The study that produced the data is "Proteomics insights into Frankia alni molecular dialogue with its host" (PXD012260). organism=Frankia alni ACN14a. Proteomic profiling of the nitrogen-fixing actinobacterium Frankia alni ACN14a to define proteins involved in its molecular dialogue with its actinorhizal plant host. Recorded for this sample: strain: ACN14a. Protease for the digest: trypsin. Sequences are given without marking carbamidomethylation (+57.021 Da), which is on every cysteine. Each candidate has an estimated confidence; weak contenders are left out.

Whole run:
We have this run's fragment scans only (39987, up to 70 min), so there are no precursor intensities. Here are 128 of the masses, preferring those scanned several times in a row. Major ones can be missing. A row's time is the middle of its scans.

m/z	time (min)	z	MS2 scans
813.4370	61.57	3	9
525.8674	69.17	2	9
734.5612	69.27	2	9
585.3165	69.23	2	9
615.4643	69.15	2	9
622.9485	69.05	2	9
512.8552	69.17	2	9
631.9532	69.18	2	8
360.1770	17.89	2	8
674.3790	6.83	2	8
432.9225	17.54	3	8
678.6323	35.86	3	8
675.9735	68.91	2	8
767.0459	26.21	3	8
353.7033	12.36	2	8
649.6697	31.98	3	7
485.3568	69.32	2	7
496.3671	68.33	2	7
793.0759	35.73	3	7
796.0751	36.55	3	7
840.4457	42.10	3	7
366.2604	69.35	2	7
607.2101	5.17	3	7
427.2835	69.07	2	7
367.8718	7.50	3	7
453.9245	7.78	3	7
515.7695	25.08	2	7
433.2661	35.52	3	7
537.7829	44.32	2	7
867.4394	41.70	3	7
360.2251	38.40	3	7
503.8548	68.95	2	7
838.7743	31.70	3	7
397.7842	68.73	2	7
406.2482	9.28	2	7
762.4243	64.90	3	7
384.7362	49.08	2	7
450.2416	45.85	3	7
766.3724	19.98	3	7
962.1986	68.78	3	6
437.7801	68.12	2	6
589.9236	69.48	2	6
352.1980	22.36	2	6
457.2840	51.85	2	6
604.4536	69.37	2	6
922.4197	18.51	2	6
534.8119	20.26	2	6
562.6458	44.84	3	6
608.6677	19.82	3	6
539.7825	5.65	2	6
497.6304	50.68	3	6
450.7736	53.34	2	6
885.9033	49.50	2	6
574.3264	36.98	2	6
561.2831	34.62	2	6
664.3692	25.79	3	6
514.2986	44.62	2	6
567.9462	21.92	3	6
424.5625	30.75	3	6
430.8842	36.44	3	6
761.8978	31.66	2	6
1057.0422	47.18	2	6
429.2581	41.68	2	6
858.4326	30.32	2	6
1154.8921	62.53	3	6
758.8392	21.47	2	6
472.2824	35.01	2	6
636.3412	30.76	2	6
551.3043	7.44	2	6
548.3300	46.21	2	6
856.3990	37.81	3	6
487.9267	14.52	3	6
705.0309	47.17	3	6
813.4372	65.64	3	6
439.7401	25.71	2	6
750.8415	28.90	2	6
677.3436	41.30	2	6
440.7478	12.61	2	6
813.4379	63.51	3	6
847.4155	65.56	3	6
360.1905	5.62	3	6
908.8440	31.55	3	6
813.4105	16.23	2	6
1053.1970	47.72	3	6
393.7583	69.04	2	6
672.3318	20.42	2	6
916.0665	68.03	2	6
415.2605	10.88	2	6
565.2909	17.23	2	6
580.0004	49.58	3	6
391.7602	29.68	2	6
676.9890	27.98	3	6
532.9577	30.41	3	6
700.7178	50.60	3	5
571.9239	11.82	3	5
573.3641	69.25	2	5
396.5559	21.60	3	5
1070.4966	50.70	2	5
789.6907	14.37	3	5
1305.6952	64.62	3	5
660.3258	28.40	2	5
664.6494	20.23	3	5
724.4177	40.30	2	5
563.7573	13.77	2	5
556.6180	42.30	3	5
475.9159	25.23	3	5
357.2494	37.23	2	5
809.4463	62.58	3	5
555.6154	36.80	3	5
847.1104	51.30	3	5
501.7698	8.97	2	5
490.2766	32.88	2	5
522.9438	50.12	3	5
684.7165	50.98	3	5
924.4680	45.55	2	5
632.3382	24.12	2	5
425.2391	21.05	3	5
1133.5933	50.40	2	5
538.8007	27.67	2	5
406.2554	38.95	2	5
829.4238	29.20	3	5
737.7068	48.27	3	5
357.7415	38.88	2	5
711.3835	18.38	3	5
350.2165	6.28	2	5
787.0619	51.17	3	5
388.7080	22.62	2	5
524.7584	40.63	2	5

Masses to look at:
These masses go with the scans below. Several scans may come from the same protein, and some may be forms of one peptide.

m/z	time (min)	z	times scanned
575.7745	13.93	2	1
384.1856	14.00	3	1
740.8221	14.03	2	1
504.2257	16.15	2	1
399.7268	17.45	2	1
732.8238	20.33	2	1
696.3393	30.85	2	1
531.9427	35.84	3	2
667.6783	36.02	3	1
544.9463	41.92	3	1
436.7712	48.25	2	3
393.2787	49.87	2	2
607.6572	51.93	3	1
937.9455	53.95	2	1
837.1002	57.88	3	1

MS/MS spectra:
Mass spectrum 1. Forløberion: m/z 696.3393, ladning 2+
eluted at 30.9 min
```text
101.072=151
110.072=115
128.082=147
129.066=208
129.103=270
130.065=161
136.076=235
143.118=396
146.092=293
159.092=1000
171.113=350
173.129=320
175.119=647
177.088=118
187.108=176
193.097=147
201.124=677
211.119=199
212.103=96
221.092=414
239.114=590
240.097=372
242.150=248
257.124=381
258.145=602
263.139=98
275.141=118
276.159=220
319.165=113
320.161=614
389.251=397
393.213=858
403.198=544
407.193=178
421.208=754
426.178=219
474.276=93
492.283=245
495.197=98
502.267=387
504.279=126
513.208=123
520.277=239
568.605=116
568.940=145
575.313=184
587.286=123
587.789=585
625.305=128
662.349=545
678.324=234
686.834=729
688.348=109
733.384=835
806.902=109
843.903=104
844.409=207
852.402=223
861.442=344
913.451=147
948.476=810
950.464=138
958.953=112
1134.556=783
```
Fragment annotation: 101.072 a1, 159.092 immonium W, 175.119 y1, 239.114 b2-18, 240.097 b2-17, 257.124 b2, 389.251 y3, 426.178 b3-17, 504.279 y4, 513.208 b4-17, 575.313 y5, 662.349 y6, 686.834 p-18^2, 733.384 y7, 844.409 y8-17, 861.442 y8, 948.476 y9, 1134.556 y10
Leading candidate: QQWSQASADITR at M+1 - confident

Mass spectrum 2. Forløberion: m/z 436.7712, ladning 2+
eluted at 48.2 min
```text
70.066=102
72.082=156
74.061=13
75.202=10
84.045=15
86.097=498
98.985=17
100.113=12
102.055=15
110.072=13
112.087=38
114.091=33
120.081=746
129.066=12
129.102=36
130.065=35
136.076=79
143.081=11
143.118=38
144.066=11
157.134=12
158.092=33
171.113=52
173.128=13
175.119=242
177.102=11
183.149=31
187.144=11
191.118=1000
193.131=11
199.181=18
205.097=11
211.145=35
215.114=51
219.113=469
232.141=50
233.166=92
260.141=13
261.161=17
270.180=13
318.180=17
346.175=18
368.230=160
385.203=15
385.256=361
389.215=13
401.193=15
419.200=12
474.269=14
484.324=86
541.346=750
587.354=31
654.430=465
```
Fragment annotation: 70.066 immonium P, 72.082 immonium V, 86.097 immonium L/I, 112.087 immonium R-17, 120.081 immonium F, 143.118 internal-LG-28, 158.092 y1-17, 171.113 internal-LG, 175.119 y1, 183.149 internal-PI-28, 191.118 a2, 211.145 internal-PI, 219.113 b2, 233.166 internal-FL-28, 261.161 internal-FL, 270.180 internal-LGV, 318.180 internal-FLG, 368.230 y3-17, 385.256 y3, 389.215 b4, 484.324 y4, 541.346 y5, 654.430 y6
Leading candidate: AFLGVPIR - confident

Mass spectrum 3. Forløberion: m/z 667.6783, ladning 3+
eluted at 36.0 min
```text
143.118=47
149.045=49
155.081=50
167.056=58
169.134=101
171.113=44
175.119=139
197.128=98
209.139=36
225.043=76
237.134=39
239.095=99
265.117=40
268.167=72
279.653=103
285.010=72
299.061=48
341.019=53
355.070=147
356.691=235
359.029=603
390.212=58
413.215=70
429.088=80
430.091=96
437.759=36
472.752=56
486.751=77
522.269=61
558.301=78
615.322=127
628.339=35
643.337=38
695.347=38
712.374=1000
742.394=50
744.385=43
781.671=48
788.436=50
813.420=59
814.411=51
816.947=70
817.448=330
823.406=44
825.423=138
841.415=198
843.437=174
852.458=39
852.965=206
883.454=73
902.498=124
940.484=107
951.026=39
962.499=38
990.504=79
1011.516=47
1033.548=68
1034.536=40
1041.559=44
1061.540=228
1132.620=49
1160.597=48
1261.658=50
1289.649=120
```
Fragment annotation: 143.118 internal-LG-28, 155.081 internal-PG, 171.113 internal-LG, 175.119 y1, 279.653 y6^2, 356.691 y8^2, 390.212 y4, 413.215 b9-18^2, 486.751 b10-18^2, 522.269 b11-18^2, 558.301 y6, 615.322 y7, 628.339 b6, 695.347 y8-17, 712.374 y8, 742.394 b8, 823.406 y9-18, 825.423 b9-18, 841.415 y9, 843.437 b9, 940.484 y10, 962.499 a10, 990.504 b10, 1011.516 y11, 1033.548 a11, 1061.540 b11, 1160.597 b12, 1261.658 a13, 1289.649 b13
Leading candidate: GRAETLGGTFAVEPGPAGGTR - confident

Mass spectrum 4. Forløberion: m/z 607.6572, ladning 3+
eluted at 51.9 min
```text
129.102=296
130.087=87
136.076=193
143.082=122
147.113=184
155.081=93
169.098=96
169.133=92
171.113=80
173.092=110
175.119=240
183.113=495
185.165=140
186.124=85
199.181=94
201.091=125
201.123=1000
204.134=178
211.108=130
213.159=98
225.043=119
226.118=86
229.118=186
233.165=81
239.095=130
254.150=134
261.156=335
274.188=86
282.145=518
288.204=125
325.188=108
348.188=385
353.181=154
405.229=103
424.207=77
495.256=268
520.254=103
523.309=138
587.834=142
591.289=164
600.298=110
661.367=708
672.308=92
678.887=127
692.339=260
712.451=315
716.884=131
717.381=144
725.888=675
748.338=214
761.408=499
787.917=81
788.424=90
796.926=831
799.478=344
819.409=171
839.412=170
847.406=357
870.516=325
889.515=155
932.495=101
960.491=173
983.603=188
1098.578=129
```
Fragment annotation: 129.102 y1-18, 130.087 y1-17, 143.082 internal-AA, 147.113 y1, 169.098 internal-PA, 171.113 internal-VA, 186.124 y2-18, 201.123 a2, 204.134 y2, 211.108 b2-18, 229.118 b2, 261.156 y3, 282.145 b3-18, 348.188 y4, 353.181 b4-18, 495.256 y5, 523.309 y10^2, 587.834 y11^2, 661.367 y12^2, 716.884 y13-18^2, 717.381 y13-17^2, 725.888 y13^2, 761.408 y14^2, 787.917 y15-18^2, 788.424 y15-18^2+i, 796.926 y15^2, 889.515 y9
Leading candidate: EVAAEFERPALLFSGGK - confident

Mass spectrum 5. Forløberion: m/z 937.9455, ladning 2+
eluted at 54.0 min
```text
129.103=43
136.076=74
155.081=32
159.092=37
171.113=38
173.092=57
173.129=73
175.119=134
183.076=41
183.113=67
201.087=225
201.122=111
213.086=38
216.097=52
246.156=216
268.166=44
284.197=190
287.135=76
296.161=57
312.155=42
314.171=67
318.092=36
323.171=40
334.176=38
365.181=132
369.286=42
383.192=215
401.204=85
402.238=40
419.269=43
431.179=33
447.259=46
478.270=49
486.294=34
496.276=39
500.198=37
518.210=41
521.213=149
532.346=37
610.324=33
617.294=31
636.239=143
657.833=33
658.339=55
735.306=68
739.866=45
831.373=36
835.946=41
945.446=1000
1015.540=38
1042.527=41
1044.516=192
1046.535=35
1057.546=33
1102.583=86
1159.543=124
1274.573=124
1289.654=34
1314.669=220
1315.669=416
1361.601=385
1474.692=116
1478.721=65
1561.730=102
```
Fragment annotation: 173.092 a2, 173.129 internal-LS-28, 175.119 y1, 183.076 b2-18, 183.113 internal-LS-18, 201.087 b2, 201.122 internal-LS, 246.156 y2, 296.161 b3-18, 312.155 internal-DVP, 314.171 b3, 318.092 internal-SDD, 383.192 b4-18, 401.204 b4, 431.179 internal-LSDD, 496.276 b5-18, 521.213 y4, 636.239 y5, 735.306 y6, 831.373 b8, 945.446 y8, 1044.516 y9, 1159.543 y10, 1274.573 y11, 1361.601 y12, 1474.692 y13, 1561.730 y14
Leading candidate: EALSLSDDVPLVDCDAR - confident

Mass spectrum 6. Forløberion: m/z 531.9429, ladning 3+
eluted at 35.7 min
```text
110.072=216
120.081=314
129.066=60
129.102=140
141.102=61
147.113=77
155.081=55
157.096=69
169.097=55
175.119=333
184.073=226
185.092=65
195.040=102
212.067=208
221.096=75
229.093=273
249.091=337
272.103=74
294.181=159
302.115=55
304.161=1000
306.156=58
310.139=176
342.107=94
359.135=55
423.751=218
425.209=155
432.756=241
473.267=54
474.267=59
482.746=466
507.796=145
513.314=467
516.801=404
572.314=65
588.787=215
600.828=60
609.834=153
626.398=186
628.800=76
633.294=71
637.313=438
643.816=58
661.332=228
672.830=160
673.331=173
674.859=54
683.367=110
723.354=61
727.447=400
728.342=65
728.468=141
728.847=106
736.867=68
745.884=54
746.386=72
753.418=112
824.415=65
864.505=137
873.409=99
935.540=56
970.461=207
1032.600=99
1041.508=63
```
Fragment annotation: 110.072 immonium H, 120.081 immonium F, 141.102 internal-PA-28, 169.097 internal-PA, 175.119 y1, 212.067 b2-17, 229.093 b2, 306.156 internal-PAH, 359.135 b3-17, 423.751 y7-18^2, 432.756 y7^2, 507.796 y9-18^2, 513.314 y4, 516.801 y9^2, 572.314 y10-18^2, 600.828 y11-18^2, 609.834 y11^2, 626.398 y5, 674.859 y12-17^2, 683.367 y12^2, 727.447 y6, 864.505 y7, 935.540 y8, 1032.600 y9
Leading candidate: NNFGEPAHTLPQLR - confident

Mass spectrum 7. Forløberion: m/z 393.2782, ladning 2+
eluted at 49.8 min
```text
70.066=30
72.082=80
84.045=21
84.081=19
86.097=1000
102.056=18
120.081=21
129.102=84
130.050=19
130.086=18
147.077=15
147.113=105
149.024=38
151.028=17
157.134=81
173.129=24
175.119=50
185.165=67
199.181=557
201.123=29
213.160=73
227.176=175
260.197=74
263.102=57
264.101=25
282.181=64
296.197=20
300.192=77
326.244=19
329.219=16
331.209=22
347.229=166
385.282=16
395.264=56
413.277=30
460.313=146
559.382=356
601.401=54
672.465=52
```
Fragment annotation: 72.082 immonium V, 84.081 immonium K-17, 86.097 immonium L/I, 129.102 y1-18, 130.086 y1-17, 147.113 y1, 173.129 internal-LS-28, 185.165 internal-LV-28, 199.181 a2, 201.123 internal-LS, 213.160 internal-LV, 227.176 b2, 260.197 y2, 282.181 internal-VLS-18, 300.192 internal-VLS, 326.244 b3, 329.219 y3-18, 347.229 y3, 413.277 internal-LVLS, 460.313 y4, 559.382 y5, 672.465 y6
Leading candidate: LLVLSLK - confident

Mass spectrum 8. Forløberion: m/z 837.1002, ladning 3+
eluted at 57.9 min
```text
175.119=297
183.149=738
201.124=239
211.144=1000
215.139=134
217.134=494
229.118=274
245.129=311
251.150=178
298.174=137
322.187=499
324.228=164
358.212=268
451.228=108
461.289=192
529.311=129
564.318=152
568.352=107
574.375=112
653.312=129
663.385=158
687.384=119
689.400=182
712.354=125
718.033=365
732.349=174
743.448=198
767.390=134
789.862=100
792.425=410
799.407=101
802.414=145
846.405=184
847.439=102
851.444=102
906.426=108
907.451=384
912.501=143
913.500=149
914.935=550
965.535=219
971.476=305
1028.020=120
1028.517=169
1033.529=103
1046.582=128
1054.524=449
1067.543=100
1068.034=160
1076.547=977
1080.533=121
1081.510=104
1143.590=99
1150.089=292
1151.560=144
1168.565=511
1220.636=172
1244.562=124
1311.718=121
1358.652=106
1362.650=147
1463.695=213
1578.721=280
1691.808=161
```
Fragment annotation: 175.119 y1, 183.149 a2, 201.124 internal-ID-28, 211.144 b2, 217.134 internal-PF-28, 229.118 internal-ID, 245.129 internal-PF, 251.150 internal-LH, 322.187 y2, 324.228 internal-PLL, 358.212 b3, 451.228 y3, 461.289 internal-PLLH, 564.318 y4, 568.352 b5, 574.375 internal-PLLHI, 653.312 y10^2, 663.385 y5, 689.400 internal-PLLHID, 718.033 y18^3, 732.349 y12^2, 789.862 y13^2, 792.425 y6, 799.407 y20^3, 846.405 y14^2, 906.426 y15-17^2, 907.451 y7, 914.935 y15^2, 971.476 y16^2, 1028.020 y17^2, 1028.517 y17^2+i, 1054.524 y8, 1067.543 y18-18^2, 1068.034 y18-17^2, 1076.547 y18^2, 1150.089 y19^2, 1168.565 y9, 1362.650 y11, 1463.695 y12, 1578.721 y13, 1691.808 y14
Leading candidate: LPFPLLHIDTGHNFDEVLEFR - confident

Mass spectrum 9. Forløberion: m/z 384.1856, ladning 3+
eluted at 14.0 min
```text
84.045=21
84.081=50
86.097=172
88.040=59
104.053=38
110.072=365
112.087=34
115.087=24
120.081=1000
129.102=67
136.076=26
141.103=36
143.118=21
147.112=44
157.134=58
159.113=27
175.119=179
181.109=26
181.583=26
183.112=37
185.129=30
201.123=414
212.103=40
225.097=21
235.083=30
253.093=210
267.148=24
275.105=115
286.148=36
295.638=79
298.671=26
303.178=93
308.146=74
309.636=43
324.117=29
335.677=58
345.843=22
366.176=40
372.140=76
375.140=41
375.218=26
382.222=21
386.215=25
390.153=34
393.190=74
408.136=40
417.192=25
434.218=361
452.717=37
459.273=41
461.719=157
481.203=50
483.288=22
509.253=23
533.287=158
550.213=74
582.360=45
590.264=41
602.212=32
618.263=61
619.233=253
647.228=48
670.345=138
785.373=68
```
Fragment annotation: 84.045 immonium Q-17, 86.097 immonium L/I, 88.040 a1, 104.053 immonium M, 110.072 immonium H, 112.087 immonium R-17, 175.119 y1, 201.123 a2, 225.097 internal-HD-28, 253.093 internal-HD, 267.148 y4^2, 286.148 y2-17, 303.178 y2, 308.146 y7^3, 309.636 b5^2, 335.677 y5^2, 345.843 y8^3, 366.176 b3, 390.153 internal-HDH, 393.190 y6^2, 417.192 y3-17, 434.218 y3, 452.717 y7-18^2, 461.719 y7^2, 481.203 b4, 509.253 y8-18^2, 533.287 y4, 590.264 a5, 618.263 b5, 670.345 y5, 785.373 y6
Leading candidate: DLHDHVMQR - confident

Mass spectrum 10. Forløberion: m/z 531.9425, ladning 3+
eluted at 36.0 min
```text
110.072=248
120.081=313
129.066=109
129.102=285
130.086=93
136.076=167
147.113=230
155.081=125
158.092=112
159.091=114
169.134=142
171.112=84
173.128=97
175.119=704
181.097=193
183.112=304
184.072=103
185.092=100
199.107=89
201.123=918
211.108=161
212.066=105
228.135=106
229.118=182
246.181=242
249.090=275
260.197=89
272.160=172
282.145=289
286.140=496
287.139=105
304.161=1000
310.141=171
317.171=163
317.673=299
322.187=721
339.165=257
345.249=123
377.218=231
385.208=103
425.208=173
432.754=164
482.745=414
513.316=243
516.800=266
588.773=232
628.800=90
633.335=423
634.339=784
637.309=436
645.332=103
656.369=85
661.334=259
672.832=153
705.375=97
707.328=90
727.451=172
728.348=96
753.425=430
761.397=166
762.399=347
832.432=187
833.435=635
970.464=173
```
The same precursor as scan 6 and at about the same time. The peaks in common include that scan's y1, y4, y6, y7^2 and y9^2.
Fragment annotation: 110.072 immonium H, 120.081 immonium F, 158.092 y1-17, 175.119 y1, 212.066 b2-17, 432.754 y7^2, 513.316 y4, 516.800 y9^2, 727.451 y6
Leading candidate: NNFGEPAHTLPQLR - probable

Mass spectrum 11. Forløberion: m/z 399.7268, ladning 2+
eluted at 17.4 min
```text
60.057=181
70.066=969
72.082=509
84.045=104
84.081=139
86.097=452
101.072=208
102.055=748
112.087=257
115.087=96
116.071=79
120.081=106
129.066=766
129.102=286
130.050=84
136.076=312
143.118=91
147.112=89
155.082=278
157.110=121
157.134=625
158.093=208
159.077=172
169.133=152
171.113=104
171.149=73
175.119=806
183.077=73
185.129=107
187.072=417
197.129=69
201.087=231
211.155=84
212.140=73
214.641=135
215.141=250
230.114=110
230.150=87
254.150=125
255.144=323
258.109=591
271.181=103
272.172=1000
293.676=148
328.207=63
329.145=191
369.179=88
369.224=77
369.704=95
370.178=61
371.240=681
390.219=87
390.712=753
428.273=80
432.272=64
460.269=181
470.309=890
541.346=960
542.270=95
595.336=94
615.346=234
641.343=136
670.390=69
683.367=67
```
Fragment annotation: 70.066 immonium P, 72.082 immonium V, 84.045 immonium E-18, 101.072 a2, 102.055 immonium E, 112.087 immonium R-17, 129.066 b2, 143.118 internal-AV-28, 157.110 y1-18, 158.093 y1-17, 159.077 internal-GE-28, 169.133 internal-VP-28, 171.113 internal-AV, 175.119 y1, 183.077 internal-EA-18, 187.072 internal-GE, 197.129 internal-VP, 201.087 internal-EA, 230.114 a3, 255.144 y2-17, 258.109 b3, 272.172 y2, 329.145 b4, 371.240 y3, 470.309 y4, 541.346 y5, 670.390 y6
Leading candidate: AGEAVVPR - confident

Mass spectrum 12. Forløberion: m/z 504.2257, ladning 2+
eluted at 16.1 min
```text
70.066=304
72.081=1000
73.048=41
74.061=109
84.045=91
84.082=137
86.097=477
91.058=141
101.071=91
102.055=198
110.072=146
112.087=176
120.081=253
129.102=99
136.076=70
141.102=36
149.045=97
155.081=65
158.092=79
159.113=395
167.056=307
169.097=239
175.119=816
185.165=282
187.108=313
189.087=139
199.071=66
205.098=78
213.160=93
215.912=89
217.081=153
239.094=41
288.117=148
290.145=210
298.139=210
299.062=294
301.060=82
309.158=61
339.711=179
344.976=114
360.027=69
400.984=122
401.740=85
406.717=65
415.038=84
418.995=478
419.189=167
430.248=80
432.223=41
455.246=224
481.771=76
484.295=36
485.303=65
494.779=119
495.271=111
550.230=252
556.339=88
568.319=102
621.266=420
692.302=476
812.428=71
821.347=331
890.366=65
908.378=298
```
Fragment annotation: 72.081 immonium V, 84.045 immonium E-18, 102.055 immonium E, 112.087 immonium R-17, 158.092 y1-17, 159.113 a2, 169.097 b2-18, 175.119 y1, 187.108 b2, 189.087 internal-SE-28, 199.071 internal-SE-18, 217.081 internal-SE, 288.117 internal-SEA, 290.145 y2, 298.139 b3-18, 419.189 y3, 550.230 y4, 621.266 y5, 692.302 y6, 821.347 y7, 890.366 y8-18, 908.378 y8
Leading candidate: VSEAAMEDR - confident

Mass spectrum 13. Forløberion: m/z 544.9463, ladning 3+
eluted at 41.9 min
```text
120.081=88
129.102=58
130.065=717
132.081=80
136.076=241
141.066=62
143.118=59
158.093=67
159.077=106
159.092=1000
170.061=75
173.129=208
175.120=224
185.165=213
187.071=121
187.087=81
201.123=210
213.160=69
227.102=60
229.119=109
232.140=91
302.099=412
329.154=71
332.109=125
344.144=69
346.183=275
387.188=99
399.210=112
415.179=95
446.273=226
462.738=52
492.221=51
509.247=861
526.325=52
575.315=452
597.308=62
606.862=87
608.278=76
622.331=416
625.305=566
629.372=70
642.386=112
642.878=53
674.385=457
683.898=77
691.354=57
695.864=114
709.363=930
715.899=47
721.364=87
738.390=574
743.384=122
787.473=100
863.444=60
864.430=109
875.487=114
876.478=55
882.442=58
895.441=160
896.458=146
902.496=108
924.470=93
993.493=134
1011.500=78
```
Fragment annotation: 136.076 immonium Y, 158.093 y1-17, 159.092 immonium W, 173.129 internal-SL-28, 175.120 y1, 201.123 internal-SL, 227.102 internal-PE, 232.140 y2, 329.154 y3-17, 346.183 y3, 399.210 b3, 462.738 b7^2, 492.221 y4-17, 509.247 y4, 597.308 a5, 608.278 b5-17, 622.331 y5, 625.305 b5, 691.354 y6-18, 695.864 y11^2, 709.363 y6, 721.364 b6-17, 738.390 b6, 895.441 y7, 924.470 b7, 993.493 b8-18, 1011.500 b8
Leading candidate: NQRPELWSLYNGR - confident
Probably co-isolated: ADDLVEGLTR, 2+, precursor 544.78. Ions: 187.071 b2, 302.099 b3, 415.179 b4, 446.273 y4, 575.315 y5, 674.385 y6, 787.473 y7, 902.496 y8

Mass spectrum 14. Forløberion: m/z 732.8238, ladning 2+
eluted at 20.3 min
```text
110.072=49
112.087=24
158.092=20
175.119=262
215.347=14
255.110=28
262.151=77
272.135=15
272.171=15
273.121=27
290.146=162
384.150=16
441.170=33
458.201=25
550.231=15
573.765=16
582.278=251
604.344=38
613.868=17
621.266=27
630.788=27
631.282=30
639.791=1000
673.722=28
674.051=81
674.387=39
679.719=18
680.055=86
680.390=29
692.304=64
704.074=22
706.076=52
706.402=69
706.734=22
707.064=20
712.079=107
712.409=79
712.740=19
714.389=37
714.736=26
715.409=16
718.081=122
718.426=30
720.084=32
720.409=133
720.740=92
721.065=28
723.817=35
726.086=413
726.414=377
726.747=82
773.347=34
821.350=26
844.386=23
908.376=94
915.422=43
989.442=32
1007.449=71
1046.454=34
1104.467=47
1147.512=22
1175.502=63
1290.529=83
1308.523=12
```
Against scan 12, this peptide measures about 457.20 Da heavier. Shared peaks include that scan's y1, y2, y4, y5, y6, y7 and y8.
Fragment annotation: 112.087 immonium R-17, 158.092 y1-17, 175.119 y1, 272.135 y2-18, 273.121 y2-17, 290.146 y2, 441.170 b4-17, 458.201 b4, 550.231 y4, 573.765 y10-17^2, 582.278 y10^2, 621.266 y5, 630.788 y11-18^2, 631.282 y11-17^2, 639.791 y11^2, 692.304 y6, 723.817 p-18^2, 773.347 b7, 821.350 y7, 844.386 b8, 908.376 y8, 915.422 b9, 989.442 y9-18, 1007.449 y9, 1046.454 b10, 1147.512 a11, 1175.502 b11, 1290.529 b12
Leading candidate: ADDRVSEAAMEDR - confident

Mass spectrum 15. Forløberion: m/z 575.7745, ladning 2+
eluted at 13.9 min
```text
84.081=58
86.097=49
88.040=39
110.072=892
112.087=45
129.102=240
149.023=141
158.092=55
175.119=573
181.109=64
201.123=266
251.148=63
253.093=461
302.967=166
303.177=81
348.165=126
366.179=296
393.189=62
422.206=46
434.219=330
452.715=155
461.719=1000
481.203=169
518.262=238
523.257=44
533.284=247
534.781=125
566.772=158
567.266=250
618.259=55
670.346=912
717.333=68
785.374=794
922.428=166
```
The same neutral mass as scan 9, at another charge and at about the same time. Recurring here: that scan's y1, y2, y3, y4, y5, y6, y6^2 and y7^2.
Fragment annotation: 86.097 immonium L/I, 88.040 a1, 110.072 immonium H, 112.087 immonium R-17, 158.092 y1-17, 175.119 y1, 201.123 a2, 253.093 internal-HD, 303.177 y2, 348.165 b3-18, 366.179 b3, 393.189 y6^2, 434.219 y3, 452.715 y7-18^2, 461.719 y7^2, 481.203 b4, 518.262 y8^2, 533.284 y4, 566.772 p-18^2, 567.266 p-17^2, 618.259 b5, 670.346 y5, 717.333 b6, 785.374 y6, 922.428 y7
Leading candidate: DLHDHVMQR - confident

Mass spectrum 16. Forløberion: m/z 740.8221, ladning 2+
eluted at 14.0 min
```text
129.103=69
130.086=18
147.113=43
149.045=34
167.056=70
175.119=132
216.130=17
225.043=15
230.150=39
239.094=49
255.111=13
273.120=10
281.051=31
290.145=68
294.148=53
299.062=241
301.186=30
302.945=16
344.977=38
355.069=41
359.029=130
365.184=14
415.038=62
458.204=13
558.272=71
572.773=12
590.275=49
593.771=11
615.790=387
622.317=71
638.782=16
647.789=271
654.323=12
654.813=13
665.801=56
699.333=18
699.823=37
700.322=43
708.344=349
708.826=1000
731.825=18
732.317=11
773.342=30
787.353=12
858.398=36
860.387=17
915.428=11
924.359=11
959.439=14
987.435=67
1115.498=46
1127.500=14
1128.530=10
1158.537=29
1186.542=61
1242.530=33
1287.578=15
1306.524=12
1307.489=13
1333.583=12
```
Compared with scan 14, this peptide measures about 16.00 Da heavier. Recurring here: scan 14's b4, b7, b9, y1 and y2. Moved by the same mass, divided by the ion's charge: that scan's b12 to 1306.524, y10^2 to 590.275, y11^2 to 647.789.
Fragment annotation: 175.119 y1, 273.120 y2-17, 290.145 y2, 458.204 b4, 558.272 y10-64^2, 590.275 y10^2, 615.790 y11-64^2, 638.782 y11-18^2, 647.789 y11^2, 708.826 p-64^2, 731.825 p-18^2, 732.317 p-17^2, 773.342 b7, 915.428 b9, 959.439 y9-64, 1127.500 b11-64, 1242.530 b12-64, 1306.524 b12
Leading candidate: ADDRVSEAAM(ox)EDR - confident
Probably co-isolated: GDITRDEAEQAM(ox)K, 2+, precursor 740.34. Ions: 147.113 y1, 294.148 y2, 365.184 y3, 858.398 b8, 987.435 b9, 1115.498 b10, 1186.542 b11

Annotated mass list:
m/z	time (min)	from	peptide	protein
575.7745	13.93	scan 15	DLHDHVMQR	Two-component sensor (Q0RGJ8)
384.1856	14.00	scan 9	DLHDHVMQR	Two-component sensor (Q0RGJ8)
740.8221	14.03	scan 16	ADDRVSEAAM(ox)EDR	cysD
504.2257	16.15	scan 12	VSEAAMEDR	cysD
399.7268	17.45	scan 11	AGEAVVPR	cysD
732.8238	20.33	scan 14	ADDRVSEAAMEDR	cysD
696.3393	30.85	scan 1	QQWSQASADITR at M+1	Two-component sensor (Q0RGJ8)
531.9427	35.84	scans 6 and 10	NNFGEPAHTLPQLR	ATP/GTP-binding protein (Q0RTE2)
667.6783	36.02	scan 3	GRAETLGGTFAVEPGPAGGTR	Two-component sensor (Q0RGJ8)
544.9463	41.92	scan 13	NQRPELWSLYNGR	cysD
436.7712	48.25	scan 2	AFLGVPIR	Two-component sensor (Q0RGJ8)
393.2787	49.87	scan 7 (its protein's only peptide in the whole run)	LLVLSLK	Sporulation and cell division protein SsgA (Q0REU9) (rests on one peptide)
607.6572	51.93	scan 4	EVAAEFERPALLFSGGK	cysD
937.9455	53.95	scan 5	EALSLSDDVPLVDCDAR	ATP/GTP-binding protein (Q0RTE2)
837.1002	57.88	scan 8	LPFPLLHIDTGHNFDEVLEFR	cysD

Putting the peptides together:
- Scans 1, 2, 3, 9 and 15: 4 peptides of Two-component sensor (FRAAL4748, Q0RGJ8). These scans cover residues 168-175, 227-238, 401-409 and 561-581 of its 589 residues.
- Scans 4, 8, 11, 12, 13, 14 and 16: 6 peptides of Sulfate adenylyltransferase subunit 2 (cysD, Q0RNX9). These scans cover residues 24-40, 58-78, 164-176, 236-243 and 286-298 of its 304 residues.
- Scans 5, 6 and 10: 2 peptides of ATP/GTP-binding protein (FRAAL0484, Q0RTE2). These scans cover residues 121-151 of its 178 residues.